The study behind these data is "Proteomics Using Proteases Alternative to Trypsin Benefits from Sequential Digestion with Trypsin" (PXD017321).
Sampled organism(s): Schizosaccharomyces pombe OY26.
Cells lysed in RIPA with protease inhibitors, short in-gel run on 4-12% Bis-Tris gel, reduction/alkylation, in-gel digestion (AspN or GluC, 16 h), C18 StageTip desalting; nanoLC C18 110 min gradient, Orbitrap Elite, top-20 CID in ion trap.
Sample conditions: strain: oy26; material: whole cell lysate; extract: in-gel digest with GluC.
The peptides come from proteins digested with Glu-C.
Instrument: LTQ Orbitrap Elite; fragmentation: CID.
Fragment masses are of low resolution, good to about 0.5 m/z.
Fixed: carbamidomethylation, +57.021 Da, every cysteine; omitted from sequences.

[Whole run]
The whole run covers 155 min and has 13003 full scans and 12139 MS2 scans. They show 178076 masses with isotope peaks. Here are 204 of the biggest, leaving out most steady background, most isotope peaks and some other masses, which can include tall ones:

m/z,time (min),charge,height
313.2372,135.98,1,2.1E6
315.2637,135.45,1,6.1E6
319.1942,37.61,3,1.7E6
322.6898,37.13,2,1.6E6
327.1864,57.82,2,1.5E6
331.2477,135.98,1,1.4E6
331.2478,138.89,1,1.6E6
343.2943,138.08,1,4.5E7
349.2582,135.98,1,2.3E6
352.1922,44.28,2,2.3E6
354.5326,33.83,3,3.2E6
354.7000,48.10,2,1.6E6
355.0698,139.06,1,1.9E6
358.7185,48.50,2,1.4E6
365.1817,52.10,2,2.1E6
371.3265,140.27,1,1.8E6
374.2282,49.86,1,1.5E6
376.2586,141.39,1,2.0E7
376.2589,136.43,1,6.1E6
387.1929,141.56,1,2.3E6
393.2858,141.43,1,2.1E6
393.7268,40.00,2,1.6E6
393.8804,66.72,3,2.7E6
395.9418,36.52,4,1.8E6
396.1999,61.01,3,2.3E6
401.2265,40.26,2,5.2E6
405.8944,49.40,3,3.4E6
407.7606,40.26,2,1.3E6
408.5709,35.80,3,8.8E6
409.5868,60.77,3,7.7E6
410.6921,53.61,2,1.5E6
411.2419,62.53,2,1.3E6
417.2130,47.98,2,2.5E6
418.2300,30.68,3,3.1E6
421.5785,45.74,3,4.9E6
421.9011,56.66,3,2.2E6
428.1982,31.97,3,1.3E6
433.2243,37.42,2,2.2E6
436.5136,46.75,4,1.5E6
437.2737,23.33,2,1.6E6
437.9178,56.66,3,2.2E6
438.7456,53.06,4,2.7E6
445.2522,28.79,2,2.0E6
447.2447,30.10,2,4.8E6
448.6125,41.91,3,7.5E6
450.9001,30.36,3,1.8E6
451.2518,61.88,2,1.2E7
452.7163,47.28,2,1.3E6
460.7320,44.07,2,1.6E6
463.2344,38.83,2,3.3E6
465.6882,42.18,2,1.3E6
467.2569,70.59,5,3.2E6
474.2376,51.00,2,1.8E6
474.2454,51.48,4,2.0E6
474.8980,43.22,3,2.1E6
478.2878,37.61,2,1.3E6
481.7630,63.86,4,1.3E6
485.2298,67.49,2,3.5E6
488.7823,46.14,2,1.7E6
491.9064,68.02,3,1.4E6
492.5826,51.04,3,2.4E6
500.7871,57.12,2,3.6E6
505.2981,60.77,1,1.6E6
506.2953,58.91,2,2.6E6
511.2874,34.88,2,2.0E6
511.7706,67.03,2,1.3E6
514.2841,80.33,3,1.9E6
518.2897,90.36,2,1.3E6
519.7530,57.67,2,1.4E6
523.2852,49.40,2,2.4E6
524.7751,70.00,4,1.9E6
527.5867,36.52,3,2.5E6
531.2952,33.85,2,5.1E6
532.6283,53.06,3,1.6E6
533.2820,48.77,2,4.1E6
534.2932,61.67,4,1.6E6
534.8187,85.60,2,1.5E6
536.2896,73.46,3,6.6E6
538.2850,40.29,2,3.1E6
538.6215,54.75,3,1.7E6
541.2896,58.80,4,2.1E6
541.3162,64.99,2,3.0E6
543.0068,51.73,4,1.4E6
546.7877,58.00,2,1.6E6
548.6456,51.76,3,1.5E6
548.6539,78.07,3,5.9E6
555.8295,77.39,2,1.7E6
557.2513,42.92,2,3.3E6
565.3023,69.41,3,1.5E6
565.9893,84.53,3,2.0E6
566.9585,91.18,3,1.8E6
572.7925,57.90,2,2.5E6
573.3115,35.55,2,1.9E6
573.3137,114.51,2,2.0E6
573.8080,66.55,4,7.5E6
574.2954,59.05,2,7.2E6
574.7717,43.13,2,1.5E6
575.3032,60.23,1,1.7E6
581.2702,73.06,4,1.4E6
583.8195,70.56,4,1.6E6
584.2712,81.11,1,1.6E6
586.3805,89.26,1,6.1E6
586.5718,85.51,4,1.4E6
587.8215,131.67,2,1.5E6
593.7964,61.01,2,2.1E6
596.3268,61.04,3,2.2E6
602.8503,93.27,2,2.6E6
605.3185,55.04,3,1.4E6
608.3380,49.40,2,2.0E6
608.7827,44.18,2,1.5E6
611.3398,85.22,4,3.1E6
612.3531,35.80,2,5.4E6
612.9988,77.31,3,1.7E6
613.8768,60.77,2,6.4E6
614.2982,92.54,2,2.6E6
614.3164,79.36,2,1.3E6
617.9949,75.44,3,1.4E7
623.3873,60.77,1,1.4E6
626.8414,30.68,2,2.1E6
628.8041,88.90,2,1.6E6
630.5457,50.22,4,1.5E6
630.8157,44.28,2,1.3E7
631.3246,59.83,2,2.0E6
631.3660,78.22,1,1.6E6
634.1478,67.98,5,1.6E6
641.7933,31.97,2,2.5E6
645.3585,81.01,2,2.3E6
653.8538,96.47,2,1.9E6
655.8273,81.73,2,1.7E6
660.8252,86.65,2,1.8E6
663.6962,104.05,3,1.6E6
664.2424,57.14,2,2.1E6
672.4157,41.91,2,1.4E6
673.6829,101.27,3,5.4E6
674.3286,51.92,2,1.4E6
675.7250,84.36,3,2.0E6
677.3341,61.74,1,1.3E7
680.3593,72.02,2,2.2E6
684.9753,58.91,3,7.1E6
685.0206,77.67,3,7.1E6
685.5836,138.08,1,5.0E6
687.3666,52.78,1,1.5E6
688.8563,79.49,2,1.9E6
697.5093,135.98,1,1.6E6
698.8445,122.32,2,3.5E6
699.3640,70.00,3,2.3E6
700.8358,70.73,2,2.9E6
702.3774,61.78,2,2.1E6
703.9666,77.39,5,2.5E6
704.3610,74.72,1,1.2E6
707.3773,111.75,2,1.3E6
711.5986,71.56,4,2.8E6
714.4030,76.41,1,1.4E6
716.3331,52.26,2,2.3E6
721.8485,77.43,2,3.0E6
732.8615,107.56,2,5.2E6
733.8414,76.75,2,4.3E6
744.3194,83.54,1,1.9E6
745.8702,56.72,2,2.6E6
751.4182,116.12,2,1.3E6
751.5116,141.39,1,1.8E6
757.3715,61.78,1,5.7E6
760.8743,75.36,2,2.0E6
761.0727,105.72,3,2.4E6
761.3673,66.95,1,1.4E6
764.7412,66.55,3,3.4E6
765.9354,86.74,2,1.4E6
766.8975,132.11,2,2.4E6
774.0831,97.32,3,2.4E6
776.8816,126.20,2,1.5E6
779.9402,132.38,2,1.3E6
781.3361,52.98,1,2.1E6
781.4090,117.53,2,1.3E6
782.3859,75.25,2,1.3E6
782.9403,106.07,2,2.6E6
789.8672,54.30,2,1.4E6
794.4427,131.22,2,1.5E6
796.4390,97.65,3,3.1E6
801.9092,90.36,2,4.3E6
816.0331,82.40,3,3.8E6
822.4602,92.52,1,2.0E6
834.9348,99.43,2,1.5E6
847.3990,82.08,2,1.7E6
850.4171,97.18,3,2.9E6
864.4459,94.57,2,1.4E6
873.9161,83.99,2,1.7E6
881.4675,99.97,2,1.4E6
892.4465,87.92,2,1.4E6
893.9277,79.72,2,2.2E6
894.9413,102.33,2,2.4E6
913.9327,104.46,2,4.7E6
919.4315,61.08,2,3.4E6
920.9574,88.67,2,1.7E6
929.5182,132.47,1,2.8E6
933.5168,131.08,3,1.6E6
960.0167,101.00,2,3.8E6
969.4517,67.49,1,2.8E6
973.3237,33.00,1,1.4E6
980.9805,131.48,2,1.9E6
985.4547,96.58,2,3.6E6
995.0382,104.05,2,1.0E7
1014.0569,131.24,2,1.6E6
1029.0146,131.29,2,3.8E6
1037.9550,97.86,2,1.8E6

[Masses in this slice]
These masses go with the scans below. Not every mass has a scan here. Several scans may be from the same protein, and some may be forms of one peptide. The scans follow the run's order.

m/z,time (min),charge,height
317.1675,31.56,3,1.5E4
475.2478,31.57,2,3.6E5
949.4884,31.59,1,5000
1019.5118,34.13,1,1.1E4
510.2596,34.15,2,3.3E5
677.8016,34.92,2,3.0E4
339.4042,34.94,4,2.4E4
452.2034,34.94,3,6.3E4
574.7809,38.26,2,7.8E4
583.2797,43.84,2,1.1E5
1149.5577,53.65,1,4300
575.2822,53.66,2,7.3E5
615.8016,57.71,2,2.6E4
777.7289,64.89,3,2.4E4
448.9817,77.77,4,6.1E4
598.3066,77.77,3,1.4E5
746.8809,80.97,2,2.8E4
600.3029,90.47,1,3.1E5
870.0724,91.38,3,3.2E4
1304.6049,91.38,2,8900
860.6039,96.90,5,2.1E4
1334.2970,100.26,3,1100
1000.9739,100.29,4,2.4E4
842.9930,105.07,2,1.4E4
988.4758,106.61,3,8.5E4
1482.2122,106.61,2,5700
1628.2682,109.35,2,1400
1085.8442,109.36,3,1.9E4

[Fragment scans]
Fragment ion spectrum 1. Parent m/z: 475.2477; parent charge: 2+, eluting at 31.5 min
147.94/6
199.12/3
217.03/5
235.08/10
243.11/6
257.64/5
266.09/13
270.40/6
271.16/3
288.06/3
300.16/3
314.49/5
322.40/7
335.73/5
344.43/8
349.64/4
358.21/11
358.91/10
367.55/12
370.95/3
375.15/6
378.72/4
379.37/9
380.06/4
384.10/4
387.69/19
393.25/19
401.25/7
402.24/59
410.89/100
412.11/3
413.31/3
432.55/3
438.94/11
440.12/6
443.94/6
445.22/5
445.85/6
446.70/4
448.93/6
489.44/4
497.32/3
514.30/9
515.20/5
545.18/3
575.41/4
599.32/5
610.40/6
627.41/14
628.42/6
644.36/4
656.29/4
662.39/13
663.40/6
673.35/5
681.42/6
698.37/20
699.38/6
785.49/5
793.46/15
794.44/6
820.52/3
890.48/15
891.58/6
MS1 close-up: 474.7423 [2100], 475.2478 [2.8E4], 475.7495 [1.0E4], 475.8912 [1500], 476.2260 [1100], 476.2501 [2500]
Proposed sequence: RMSRIASE
Confidence: 0.99
Protein: Probable sphingolipid long chain base-responsive protein pil1 (pil1, O74960)
Assignments:
m/z 698.37: b(6)-NH3
m/z 793.46: y(7)
m/z 627.41: b(5)-NH3
m/z 266.09: b(4)++
m/z 662.39: y(6)
m/z 358.21: b(3)-NH3
m/z 235.08: y(2)
m/z 514.30: b(4)-NH3
m/z 401.25: y(4)-H2O
m/z 628.42: b(5)-NH3 iso1
m/z 699.38: b(6)-NH3 iso1
m/z 794.44: y(7) iso1
m/z 375.15: b(3)
m/z 663.40: y(6) iso1
m/z 785.49: b(7)-NH3
m/z 217.03: y(2)-H2O
m/z 575.41: y(5)

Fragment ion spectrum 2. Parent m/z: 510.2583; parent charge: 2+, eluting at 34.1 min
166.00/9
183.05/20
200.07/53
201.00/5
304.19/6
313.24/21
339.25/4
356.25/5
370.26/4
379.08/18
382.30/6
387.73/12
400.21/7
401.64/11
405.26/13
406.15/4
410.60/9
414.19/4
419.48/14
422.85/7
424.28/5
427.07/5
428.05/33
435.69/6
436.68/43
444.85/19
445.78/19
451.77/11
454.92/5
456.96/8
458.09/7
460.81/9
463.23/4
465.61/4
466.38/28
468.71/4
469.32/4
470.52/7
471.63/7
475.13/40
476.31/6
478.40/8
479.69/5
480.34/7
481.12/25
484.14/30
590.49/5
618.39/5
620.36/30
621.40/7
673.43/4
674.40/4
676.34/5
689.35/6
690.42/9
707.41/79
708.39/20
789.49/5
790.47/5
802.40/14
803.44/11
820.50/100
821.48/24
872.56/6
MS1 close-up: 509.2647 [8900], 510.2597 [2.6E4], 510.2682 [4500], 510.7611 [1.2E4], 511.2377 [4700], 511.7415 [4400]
Proposed sequence: AQLSNTTRE
Confidence: 0.99
Protein: Probable sphingolipid long chain base-responsive protein pil1 (pil1, O74960)
Assignments:
m/z 820.50: y(7)
m/z 707.41: y(6)
m/z 200.07: b(2)
m/z 475.13: y(8)++
m/z 620.36: y(5)
m/z 821.48: y(7) iso1
m/z 313.24: b(3)
m/z 708.39: y(6) iso1
m/z 183.05: b(2)-NH3
m/z 802.40: y(7)-H2O
m/z 405.26: y(3)
m/z 690.42: y(6)-NH3
m/z 400.21: b(4)
m/z 621.40: y(5) iso1
m/z 689.35: y(6)-H2O
m/z 382.30: b(4)-H2O
m/z 872.56: b(8)
m/z 304.19: y(2)
m/z 406.15: y(3) iso1

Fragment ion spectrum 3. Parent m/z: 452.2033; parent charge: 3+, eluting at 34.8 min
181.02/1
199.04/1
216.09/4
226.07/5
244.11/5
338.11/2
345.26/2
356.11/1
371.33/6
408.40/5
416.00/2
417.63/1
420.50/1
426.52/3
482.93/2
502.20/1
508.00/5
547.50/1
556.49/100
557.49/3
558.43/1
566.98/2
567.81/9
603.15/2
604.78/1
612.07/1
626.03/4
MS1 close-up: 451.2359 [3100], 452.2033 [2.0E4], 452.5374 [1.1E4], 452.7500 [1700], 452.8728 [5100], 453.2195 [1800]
Proposed sequence: NEPGMHPHVHAE
Confidence: 0.90
Protein: Probable sphingolipid long chain base-responsive protein pil1 (pil1, O74960)
Assignments:
m/z 556.49: y(10)++
m/z 371.33: y(10)+++
m/z 244.11: b(2)
m/z 226.07: b(2)-H2O
m/z 508.00: y(9)++
m/z 216.09: a(2)
m/z 338.11: y(3)-H2O
m/z 345.26: y(6)++

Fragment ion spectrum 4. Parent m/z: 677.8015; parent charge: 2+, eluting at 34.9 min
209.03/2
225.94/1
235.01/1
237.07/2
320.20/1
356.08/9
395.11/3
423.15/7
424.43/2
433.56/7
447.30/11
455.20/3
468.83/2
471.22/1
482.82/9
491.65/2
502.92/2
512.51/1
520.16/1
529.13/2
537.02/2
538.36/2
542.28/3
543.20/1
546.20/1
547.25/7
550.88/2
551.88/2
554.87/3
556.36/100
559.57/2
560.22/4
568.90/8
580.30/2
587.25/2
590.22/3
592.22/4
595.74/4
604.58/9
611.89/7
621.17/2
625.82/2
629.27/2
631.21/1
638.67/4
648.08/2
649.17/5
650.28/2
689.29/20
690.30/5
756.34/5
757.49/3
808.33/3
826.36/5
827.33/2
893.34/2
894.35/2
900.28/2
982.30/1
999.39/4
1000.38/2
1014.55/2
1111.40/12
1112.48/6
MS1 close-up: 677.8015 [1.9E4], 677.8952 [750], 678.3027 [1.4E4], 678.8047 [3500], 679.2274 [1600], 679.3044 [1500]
Proposed sequence: NEPGMHPHVHAE
Confidence: 0.99
Protein: Probable sphingolipid long chain base-responsive protein pil1 (pil1, O74960)
Assignments:
m/z 556.36: y(10)++
m/z 689.29: y(6)
m/z 1111.40: y(10)
m/z 604.58: b(11)++
m/z 356.08: y(3)
m/z 547.25: y(10)-H2O++
m/z 1112.48: y(10) iso1
m/z 690.30: y(6) iso1
m/z 826.36: y(7)
m/z 649.17: b(6)-NH3
m/z 999.39: b(9)
m/z 592.22: y(5)
m/z 808.33: y(7)-H2O
m/z 455.20: y(4)
m/z 1014.55: y(9)
m/z 1000.38: b(9) iso1
m/z 900.28: b(8)
m/z 827.33: y(7) iso1
m/z 650.28: b(6)-NH3 iso1

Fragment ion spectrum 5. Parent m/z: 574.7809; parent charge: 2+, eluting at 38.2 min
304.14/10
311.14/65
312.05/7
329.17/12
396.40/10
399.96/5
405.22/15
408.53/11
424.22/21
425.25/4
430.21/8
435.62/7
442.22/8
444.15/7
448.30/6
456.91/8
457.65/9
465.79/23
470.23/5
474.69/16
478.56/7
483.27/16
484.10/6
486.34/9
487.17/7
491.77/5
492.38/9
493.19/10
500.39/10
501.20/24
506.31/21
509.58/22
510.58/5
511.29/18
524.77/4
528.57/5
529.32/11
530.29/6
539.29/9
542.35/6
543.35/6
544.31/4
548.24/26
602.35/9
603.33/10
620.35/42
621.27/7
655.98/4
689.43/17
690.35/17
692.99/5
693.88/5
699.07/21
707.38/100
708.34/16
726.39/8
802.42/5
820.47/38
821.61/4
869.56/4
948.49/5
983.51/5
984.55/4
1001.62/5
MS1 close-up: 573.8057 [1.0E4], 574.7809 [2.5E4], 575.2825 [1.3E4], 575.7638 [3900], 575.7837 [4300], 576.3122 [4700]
Against scan 2, this peptide measures about 129.05 Da heavier. Recurring here: that scan's y(2), y(3), y(5), y(6), y(7) and y(8)++. Moved by the same mass: scan 2's b(2) to 329.17 (b(3) here), b(3) to 442.22 (b(4) here), b(4) to 529.32 (b(5) here).
Proposed sequence: EAQLSNTTRE
Confidence: 0.99
Protein: Probable sphingolipid long chain base-responsive protein pil1 (pil1, O74960)
Assignments:
m/z 707.38: y(6)
m/z 311.14: b(3)-H2O
m/z 620.35: y(5)
m/z 820.47: y(7)
m/z 424.22: b(4)-H2O
m/z 506.31: y(4)
m/z 511.29: b(5)-H2O
m/z 474.69: y(8)++
m/z 708.34: y(6) iso1
m/z 405.22: y(3)
m/z 329.17: b(3)
m/z 529.32: b(5)
m/z 603.33: y(5)-NH3
m/z 304.14: y(2)
m/z 602.35: y(5)-H2O
m/z 442.22: b(4)
m/z 726.39: b(7)-H2O
m/z 621.27: y(5) iso1
m/z 983.51: b(9)-H2O
m/z 948.49: y(8)
m/z 802.42: y(7)-H2O
m/z 821.61: y(7) iso1

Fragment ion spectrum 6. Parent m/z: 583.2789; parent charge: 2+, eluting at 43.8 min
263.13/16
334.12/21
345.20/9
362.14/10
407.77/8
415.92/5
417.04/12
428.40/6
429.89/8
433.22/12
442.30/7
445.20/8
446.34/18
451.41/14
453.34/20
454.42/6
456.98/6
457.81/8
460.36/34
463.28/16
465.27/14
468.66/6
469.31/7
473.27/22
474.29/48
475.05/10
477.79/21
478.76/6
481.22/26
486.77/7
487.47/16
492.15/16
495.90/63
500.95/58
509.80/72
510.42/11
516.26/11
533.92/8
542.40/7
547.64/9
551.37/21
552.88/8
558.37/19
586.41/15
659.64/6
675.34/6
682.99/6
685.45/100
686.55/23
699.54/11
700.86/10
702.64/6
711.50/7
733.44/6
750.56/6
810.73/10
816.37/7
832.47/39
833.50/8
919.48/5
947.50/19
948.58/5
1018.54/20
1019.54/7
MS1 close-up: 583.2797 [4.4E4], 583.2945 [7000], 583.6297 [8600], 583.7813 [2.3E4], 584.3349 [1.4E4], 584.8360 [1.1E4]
Proposed sequence: TSRQIVM(+15.99)DAE
Confidence: 0.99
Protein: Probable sphingolipid long chain base-responsive protein pil1 (pil1, O74960)
Assignments:
m/z 685.45: b(6)
m/z 509.80: b(9)++
m/z 474.29: b(8)++
m/z 832.47: b(7)
m/z 481.22: y(4)
m/z 686.55: b(6) iso1
m/z 473.27: b(4)
m/z 334.12: y(3)
m/z 1018.54: b(9)
m/z 947.50: b(8)
m/z 558.37: a(5)
m/z 463.28: y(4)-H2O
m/z 586.41: b(5)
m/z 345.20: b(3)
m/z 445.20: a(4)
m/z 833.50: b(7) iso1
m/z 1019.54: b(9) iso1
m/z 675.34: y(6)-H2O
m/z 948.58: b(8) iso1
m/z 919.48: a(8)

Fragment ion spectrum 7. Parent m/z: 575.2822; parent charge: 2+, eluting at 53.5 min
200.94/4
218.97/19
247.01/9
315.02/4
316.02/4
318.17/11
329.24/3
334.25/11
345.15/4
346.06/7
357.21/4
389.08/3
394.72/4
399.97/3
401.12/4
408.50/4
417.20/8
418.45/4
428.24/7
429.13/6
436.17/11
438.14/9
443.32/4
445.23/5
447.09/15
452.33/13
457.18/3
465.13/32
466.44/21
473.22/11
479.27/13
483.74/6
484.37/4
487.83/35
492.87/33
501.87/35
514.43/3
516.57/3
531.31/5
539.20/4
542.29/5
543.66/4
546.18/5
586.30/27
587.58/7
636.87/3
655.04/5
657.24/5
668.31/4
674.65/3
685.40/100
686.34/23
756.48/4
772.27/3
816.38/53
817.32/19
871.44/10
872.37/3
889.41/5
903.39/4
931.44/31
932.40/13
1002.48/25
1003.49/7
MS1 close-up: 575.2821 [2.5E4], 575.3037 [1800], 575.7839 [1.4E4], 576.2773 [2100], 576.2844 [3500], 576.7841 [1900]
Against scan 6, this peptide measures about 15.99 Da lighter. The peaks in common include scan 6's b(3), b(4), b(5) and b(6). Moved by the same mass, divided by the ion's charge: scan 6's b(7) to 816.38, b(8) to 931.44, b(8)++ to 466.44, b(9) to 1002.48, b(9)++ to 501.87.
Proposed sequence: TSRQIVMDAE
Confidence: 0.99
Protein: Probable sphingolipid long chain base-responsive protein pil1 (pil1, O74960)
Assignments:
m/z 685.40: b(6)
m/z 816.38: b(7)
m/z 501.87: b(9)++
m/z 465.13: y(4)
m/z 931.44: b(8)
m/z 586.30: b(5)
m/z 1002.48: b(9)
m/z 686.34: b(6) iso1
m/z 466.44: b(8)++
m/z 218.97: y(2)
m/z 817.32: b(7) iso1
m/z 447.09: y(4)-H2O
m/z 932.40: b(8) iso1
m/z 334.25: y(3) or b(6)-H2O++
m/z 473.22: b(4)
m/z 1003.49: b(9) iso1
m/z 445.23: a(4)
m/z 546.18: y(5)-H2O
m/z 316.02: y(3)-H2O
m/z 345.15: b(3)
m/z 668.31: b(6)-NH3

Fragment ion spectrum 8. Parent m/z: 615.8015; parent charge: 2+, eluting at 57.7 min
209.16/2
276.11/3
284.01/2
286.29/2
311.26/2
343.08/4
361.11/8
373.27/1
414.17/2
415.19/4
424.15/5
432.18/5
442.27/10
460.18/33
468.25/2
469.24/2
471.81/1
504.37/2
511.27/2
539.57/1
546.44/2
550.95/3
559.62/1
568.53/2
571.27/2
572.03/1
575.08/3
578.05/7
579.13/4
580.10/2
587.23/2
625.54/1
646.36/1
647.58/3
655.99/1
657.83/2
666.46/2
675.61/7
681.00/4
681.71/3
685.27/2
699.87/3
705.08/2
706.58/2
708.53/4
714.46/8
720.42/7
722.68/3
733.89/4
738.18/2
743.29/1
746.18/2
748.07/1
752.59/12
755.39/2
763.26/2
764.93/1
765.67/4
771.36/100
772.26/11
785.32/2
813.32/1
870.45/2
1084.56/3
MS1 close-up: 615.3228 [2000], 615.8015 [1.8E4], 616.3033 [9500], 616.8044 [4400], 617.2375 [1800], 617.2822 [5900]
Proposed sequence: SSDAVPQQTAVQ
Confidence: 0.90
Protein: Probable sphingolipid long chain base-responsive protein pil1 (pil1, O74960)
Assignments:
m/z 771.36: y(7)
m/z 460.18: b(5)
m/z 772.26: y(7) iso1
m/z 442.27: b(5)-H2O
m/z 361.11: b(4)
m/z 432.18: a(5)
m/z 343.08: b(4)-H2O
m/z 1084.56: b(11)
m/z 870.45: y(8)

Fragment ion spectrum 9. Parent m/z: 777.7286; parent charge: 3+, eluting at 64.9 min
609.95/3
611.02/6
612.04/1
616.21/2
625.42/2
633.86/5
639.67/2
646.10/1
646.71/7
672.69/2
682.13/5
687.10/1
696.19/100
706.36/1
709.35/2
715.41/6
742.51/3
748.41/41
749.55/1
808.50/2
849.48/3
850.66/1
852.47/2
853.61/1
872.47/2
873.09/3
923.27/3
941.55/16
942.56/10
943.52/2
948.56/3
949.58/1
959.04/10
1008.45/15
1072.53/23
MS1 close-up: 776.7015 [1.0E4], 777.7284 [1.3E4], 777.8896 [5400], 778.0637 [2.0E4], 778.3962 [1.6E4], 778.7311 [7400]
Proposed sequence: RMSRIASESSDAVPQQTAVQVA
Confidence: 0.90
Protein: Probable sphingolipid long chain base-responsive protein pil1 (pil1, O74960)
Assignments:
m/z 696.19: b(13)++
m/z 748.41: b(21)+++
m/z 941.55: y(9)
m/z 1008.45: b(19)++
m/z 942.56: y(9) iso1
m/z 715.41: b(6)
m/z 611.02: b(11)++
m/z 872.47: b(16)++

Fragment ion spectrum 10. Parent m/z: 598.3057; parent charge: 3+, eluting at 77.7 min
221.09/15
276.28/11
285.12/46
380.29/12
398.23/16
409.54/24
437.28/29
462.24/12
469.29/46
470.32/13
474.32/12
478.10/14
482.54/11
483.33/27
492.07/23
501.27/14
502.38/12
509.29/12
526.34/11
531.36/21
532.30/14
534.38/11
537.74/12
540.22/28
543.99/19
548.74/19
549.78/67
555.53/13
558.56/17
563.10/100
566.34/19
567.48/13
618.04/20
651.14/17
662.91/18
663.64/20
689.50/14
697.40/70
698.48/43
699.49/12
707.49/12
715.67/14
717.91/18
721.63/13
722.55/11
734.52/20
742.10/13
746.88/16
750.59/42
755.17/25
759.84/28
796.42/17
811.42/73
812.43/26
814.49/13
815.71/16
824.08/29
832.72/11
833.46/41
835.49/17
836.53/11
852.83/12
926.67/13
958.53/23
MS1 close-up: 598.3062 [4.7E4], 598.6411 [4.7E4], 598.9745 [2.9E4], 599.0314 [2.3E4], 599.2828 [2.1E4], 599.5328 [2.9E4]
Proposed sequence: KFKQAMTFNLDALHE
Confidence: 0.99
Protein: Probable sphingolipid long chain base-responsive protein pil1 (pil1, O74960)
Assignments:
m/z 811.42: y(7)
m/z 697.40: y(6)
m/z 285.12: y(2)
m/z 469.29: y(4)
m/z 750.59: y(13)-H2O++
m/z 812.43: y(7) iso1
m/z 755.17: b(13)++
m/z 492.07: b(8)++
m/z 958.53: y(8)
m/z 734.52: b(6)
m/z 548.74: b(9)++
m/z 566.34: y(5)-H2O
m/z 662.91: b(11)++
m/z 835.49: b(7)
m/z 398.23: y(3)
m/z 470.32: y(4) iso1
m/z 836.53: b(7) iso1
m/z 276.28: b(2)

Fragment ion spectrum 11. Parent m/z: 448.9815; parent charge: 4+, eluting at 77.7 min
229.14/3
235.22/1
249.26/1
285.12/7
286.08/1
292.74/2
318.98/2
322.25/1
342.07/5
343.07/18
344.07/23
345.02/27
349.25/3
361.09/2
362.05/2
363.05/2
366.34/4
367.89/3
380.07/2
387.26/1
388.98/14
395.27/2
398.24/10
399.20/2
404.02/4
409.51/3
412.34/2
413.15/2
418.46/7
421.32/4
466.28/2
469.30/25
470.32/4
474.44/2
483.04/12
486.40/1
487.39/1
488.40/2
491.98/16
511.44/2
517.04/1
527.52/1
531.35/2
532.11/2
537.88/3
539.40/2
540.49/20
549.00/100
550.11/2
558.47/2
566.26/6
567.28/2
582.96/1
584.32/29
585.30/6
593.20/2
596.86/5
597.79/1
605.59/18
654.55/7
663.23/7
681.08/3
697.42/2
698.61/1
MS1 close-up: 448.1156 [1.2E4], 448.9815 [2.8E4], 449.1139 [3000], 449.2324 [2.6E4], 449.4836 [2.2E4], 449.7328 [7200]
The same neutral mass as scan 10, in a different charge state and at about the same time. Recurring here: scan 10's b(8)++, b(9)++, y(2), y(3), y(4) and y(6).
Proposed sequence: KFKQAMTFNLDALHE
Confidence: 0.99
Protein: Probable sphingolipid long chain base-responsive protein pil1 (pil1, O74960)
Assignments:
m/z 549.00: b(9)++
m/z 584.32: y(5)
m/z 469.30: y(4)
m/z 605.59: b(10)++
m/z 491.98: b(8)++
m/z 483.04: b(8)-H2O++
m/z 398.24: y(3)
m/z 285.12: y(2)
m/z 566.26: y(5)-H2O
m/z 470.32: y(4) iso1
m/z 349.25: y(6)++
m/z 697.42: y(6)
m/z 567.28: y(5)-H2O iso1
m/z 399.20: y(3) iso1

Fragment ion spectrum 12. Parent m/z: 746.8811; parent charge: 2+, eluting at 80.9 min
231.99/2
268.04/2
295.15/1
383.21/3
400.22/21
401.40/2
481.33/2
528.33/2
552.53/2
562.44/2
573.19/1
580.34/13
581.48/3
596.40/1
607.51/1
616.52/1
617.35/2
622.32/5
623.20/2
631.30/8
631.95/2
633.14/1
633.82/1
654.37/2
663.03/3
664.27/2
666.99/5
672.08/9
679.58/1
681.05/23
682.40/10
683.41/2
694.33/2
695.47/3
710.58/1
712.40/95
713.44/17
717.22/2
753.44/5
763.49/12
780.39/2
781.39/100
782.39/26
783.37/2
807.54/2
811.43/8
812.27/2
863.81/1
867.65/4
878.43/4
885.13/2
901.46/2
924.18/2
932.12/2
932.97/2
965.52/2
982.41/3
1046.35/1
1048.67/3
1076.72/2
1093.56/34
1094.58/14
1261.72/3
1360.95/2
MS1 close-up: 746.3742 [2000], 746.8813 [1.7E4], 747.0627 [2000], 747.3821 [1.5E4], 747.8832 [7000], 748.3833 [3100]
Proposed sequence: HALSSWVPSQPAVN
Confidence: 0.99
Protein: Probable sphingolipid long chain base-responsive protein pil1 (pil1, O74960)
Assignments:
m/z 781.39: b(7)
m/z 712.40: y(7)
m/z 1093.56: b(10)
m/z 782.39: b(7) iso1
m/z 681.05: b(13)++
m/z 400.22: y(4)
m/z 713.44: y(7) iso1
m/z 1094.58: b(10) iso1
m/z 763.49: b(7)-H2O
m/z 682.40: b(6)
m/z 672.08: b(13)-H2O++
m/z 631.30: b(12)++
m/z 811.43: y(8)
m/z 753.44: a(7)
m/z 878.43: b(8)
m/z 1261.72: b(12)
m/z 383.21: y(4)-NH3
m/z 695.47: y(7)-NH3
m/z 401.40: y(4) iso1
m/z 965.52: b(9)
m/z 683.41: b(6) iso1
m/z 812.27: y(8) iso1
m/z 528.33: y(5)

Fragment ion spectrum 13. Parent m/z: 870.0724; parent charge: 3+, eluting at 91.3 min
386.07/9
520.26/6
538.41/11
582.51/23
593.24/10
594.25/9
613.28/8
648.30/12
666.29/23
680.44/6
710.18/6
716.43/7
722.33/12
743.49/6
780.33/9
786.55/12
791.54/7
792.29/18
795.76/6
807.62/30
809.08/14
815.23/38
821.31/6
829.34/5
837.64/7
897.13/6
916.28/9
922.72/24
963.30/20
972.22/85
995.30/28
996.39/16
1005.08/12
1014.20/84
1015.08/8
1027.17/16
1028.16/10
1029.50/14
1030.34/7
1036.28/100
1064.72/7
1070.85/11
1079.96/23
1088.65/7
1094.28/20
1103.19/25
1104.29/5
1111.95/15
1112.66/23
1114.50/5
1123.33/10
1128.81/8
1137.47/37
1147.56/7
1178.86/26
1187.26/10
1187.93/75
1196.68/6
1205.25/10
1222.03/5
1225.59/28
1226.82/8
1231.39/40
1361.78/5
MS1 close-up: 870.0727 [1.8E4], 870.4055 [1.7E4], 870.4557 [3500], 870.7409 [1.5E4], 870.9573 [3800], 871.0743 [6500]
Proposed sequence: AQGEPVPVEQVTHLQDDVQSDTSE
Confidence: 0.99
Protein: Probable sphingolipid long chain base-responsive protein pil1 (pil1, O74960)
Assignments:
m/z 1036.28: b(19)++
m/z 972.22: b(18)++
m/z 1014.20: y(18)++
m/z 1187.93: b(22)++
m/z 1231.39: b(23)++
m/z 1137.47: b(21)++
m/z 807.62: b(15)++
m/z 995.30: y(9)
m/z 1178.86: b(22)-H2O++
m/z 1103.19: y(20)-H2O++
m/z 922.72: b(17)++
m/z 582.51: b(6)
m/z 666.29: y(6)
m/z 1079.96: b(20)++
m/z 1027.17: b(19)-H2O++
m/z 996.39: y(9) iso1
m/z 1111.95: y(20)++
m/z 1005.08: y(18)-H2O++
m/z 648.30: y(6)-H2O
m/z 538.41: y(5)
m/z 1205.25: y(22)++
m/z 1123.33: y(10)
m/z 916.28: y(16)++
m/z 386.07: b(4)
m/z 743.49: b(14)++
m/z 520.26: y(5)-H2O

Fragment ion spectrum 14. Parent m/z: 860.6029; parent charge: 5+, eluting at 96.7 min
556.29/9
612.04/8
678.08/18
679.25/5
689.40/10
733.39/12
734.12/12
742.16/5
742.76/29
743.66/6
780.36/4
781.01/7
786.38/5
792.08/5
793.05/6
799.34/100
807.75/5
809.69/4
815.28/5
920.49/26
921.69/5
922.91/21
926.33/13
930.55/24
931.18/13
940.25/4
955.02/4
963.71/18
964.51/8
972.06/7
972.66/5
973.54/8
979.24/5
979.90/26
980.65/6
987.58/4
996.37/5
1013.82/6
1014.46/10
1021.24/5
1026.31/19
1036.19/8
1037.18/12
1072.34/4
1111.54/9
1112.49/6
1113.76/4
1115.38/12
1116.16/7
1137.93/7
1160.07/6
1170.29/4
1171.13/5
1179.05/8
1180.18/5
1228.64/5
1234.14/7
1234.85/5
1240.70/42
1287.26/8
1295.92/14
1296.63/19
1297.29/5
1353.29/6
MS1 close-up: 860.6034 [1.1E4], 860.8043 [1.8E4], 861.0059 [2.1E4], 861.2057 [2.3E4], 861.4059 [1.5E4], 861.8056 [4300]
Relative to scan 4, this peptide measures about 2944.39 Da heavier. Shared peaks include scan 4's y(6), y(9), y(10) and y(10)++.
Proposed sequence: AQGEPVPVEQVTHLQDDVQSDTSEIIENEPGMHPHVHAE
Confidence: 0.90
Protein: Probable sphingolipid long chain base-responsive protein pil1 (pil1, O74960)
Assignments:
m/z 799.34: y(14)++
m/z 1240.70: y(11)
m/z 922.91: b(17)++
m/z 963.71: y(17)++
m/z 678.08: y(12)++ or b(13)-H2O++
m/z 1295.92: b(24)++
m/z 1115.38: y(20)++
m/z 1014.46: y(9)
m/z 689.40: y(6)
m/z 556.29: y(10)++
m/z 1111.54: y(10)
m/z 1036.19: b(19)++
m/z 1112.49: y(10) iso1
m/z 1228.64: y(22)++

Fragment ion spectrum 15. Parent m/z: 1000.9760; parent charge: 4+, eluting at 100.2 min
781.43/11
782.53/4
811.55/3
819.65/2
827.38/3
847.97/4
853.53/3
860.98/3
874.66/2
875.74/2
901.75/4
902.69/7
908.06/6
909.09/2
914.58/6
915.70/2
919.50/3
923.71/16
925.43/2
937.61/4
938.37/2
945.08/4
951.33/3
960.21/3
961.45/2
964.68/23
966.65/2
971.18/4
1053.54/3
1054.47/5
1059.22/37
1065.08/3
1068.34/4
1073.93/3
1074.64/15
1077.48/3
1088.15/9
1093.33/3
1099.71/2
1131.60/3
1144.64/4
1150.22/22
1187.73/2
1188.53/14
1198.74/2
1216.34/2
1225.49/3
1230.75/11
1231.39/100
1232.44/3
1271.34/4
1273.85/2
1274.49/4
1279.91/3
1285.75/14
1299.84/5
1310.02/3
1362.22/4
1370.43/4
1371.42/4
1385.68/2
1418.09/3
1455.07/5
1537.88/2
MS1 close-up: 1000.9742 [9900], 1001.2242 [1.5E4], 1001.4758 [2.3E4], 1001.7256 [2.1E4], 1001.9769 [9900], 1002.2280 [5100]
Proposed sequence: HALSSWVPSQPAVNFVKPQIEDDAQSDARSWNEYE
Confidence: 0.99
Protein: Probable sphingolipid long chain base-responsive protein pil1 (pil1, O74960)
Assignments:
m/z 1231.39: b(33)+++
m/z 1059.22: b(29)+++
m/z 964.68: b(18)-H2O++ or y(16)++
m/z 1074.64: y(28)+++
m/z 1285.75: b(34)+++
m/z 781.43: b(7)
m/z 1088.15: b(30)+++
m/z 1054.47: y(8)
m/z 782.53: b(7) iso1
m/z 827.38: y(6)

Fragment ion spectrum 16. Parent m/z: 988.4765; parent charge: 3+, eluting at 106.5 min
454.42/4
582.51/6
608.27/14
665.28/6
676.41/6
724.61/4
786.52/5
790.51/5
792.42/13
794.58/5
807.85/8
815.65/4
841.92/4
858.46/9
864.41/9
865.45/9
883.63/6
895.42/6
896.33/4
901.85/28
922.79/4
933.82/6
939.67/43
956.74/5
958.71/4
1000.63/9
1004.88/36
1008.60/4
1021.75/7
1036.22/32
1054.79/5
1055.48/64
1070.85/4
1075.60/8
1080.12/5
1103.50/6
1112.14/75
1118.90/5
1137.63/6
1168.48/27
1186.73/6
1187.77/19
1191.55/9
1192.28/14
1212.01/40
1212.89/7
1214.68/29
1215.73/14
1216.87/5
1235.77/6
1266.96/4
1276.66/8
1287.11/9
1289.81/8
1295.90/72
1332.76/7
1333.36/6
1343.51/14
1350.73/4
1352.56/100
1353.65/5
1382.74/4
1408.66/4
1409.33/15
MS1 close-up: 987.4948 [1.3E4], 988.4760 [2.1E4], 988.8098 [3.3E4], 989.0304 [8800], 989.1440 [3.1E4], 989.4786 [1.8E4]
Relative to scan 13, the neutral mass is about 355.21 Da heavier. Recurring here: scan 13's b(19)++ and b(22)++. Shifted by that mass, divided by the ion's charge: that scan's b(23)++ to 1408.66 (b(26)++ here), y(9) to 1350.73 (y(12) here), y(18)++ to 1191.55 (y(21)++ here), y(20)++ to 1289.81 (y(23)++ here), y(22)++ to 1382.74 (y(25)++ here).
Proposed sequence: AQGEPVPVEQVTHLQDDVQSDTSEIIE
Confidence: 0.99
Protein: Probable sphingolipid long chain base-responsive protein pil1 (pil1, O74960)
Assignments:
m/z 1352.56: b(25)++
m/z 1295.90: b(24)++
m/z 1036.22: b(19)++
m/z 1187.77: b(22)++
m/z 1343.51: b(25)-H2O++ or b(25)-NH3++
m/z 1191.55: y(21)++
m/z 1289.81: y(23)++
m/z 1103.50: y(10)-NH3
m/z 1408.66: b(26)++
m/z 1350.73: y(12)
m/z 1382.74: y(25)++

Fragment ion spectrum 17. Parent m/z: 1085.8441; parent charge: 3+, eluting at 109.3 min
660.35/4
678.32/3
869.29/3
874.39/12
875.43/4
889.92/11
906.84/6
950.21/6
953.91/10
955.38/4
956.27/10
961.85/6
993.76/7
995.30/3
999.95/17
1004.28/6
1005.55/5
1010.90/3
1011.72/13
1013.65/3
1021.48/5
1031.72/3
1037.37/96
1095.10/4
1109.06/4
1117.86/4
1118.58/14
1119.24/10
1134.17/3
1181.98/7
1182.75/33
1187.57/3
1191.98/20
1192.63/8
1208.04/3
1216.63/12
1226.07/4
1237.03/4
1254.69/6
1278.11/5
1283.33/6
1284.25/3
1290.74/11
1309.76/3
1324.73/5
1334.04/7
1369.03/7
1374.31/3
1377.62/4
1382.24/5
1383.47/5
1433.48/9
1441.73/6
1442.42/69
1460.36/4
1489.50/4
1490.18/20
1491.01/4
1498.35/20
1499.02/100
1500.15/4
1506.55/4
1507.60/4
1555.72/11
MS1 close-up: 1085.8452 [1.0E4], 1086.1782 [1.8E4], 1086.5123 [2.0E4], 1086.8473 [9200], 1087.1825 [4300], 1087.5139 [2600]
Against scan 16, the neutral mass is about 292.10 Da heavier. Shared peaks include scan 16's y(21)++. Moved by the same mass, divided by the ion's charge: that scan's b(24)++ to 1441.73 (b(26)++ here), b(25)++ to 1498.35 (b(27)++ here).
Proposed sequence: YEAQGEPVPVEQVTHLQDDVQSDTSEIIE
Confidence: 0.99
Protein: Probable sphingolipid long chain base-responsive protein pil1 (pil1, O74960)
Assignments:
m/z 1498.35: b(27)++
m/z 1191.98: y(21)++
m/z 874.39: b(8)
m/z 1216.63: b(22)-H2O++
m/z 889.92: b(16)++
m/z 956.27: y(17)-H2O++ or y(17)-NH3++
m/z 953.91: b(17)++
m/z 1283.33: b(23)++
m/z 1441.73: b(26)++
m/z 1021.48: y(9)
m/z 660.35: b(6)-H2O
m/z 678.32: b(6)

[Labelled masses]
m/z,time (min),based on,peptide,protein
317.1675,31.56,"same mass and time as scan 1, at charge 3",RMSRIASE,pil1
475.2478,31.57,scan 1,RMSRIASE,pil1
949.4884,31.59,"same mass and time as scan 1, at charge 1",RMSRIASE,pil1
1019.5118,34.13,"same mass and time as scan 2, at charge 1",AQLSNTTRE,pil1
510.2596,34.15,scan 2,AQLSNTTRE,pil1
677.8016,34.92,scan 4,NEPGMHPHVHAE,pil1
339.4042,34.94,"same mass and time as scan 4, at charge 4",NEPGMHPHVHAE,pil1
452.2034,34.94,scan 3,NEPGMHPHVHAE,pil1
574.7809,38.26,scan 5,EAQLSNTTRE,pil1
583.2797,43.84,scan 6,TSRQIVM(+15.99)DAE,pil1
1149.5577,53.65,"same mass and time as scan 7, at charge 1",TSRQIVMDAE,pil1
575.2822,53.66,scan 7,TSRQIVMDAE,pil1
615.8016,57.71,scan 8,SSDAVPQQTAVQ,pil1
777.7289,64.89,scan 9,RMSRIASESSDAVPQQTAVQVA,pil1
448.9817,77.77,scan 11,KFKQAMTFNLDALHE,pil1
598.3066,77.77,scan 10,KFKQAMTFNLDALHE,pil1
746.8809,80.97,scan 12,HALSSWVPSQPAVN,pil1
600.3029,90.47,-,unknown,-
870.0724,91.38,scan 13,AQGEPVPVEQVTHLQDDVQSDTSE,pil1
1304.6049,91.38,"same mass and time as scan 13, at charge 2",AQGEPVPVEQVTHLQDDVQSDTSE,pil1
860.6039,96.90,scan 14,AQGEPVPVEQVTHLQDDVQSDTSEIIENEPGMHPHVHAE,pil1
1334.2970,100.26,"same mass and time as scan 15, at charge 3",HALSSWVPSQPAVNFVKPQIEDDAQSDARSWNEYE,pil1
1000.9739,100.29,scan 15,HALSSWVPSQPAVNFVKPQIEDDAQSDARSWNEYE,pil1
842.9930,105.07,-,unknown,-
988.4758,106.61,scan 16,AQGEPVPVEQVTHLQDDVQSDTSEIIE,pil1
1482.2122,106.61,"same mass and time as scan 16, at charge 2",AQGEPVPVEQVTHLQDDVQSDTSEIIE,pil1
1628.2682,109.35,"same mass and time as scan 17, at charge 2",YEAQGEPVPVEQVTHLQDDVQSDTSEIIE,pil1
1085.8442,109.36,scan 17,YEAQGEPVPVEQVTHLQDDVQSDTSEIIE,pil1

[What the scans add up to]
- Scans 1, 2, 3, 4, 5, 6, 7, 8, 9, 10, 11, 12, 13, 14, 15, 16 and 17: 14 peptides of Probable sphingolipid long chain base-responsive protein pil1 (pil1, O74960). These scans cover residues 184-208 and 246-351 of its 351 residues.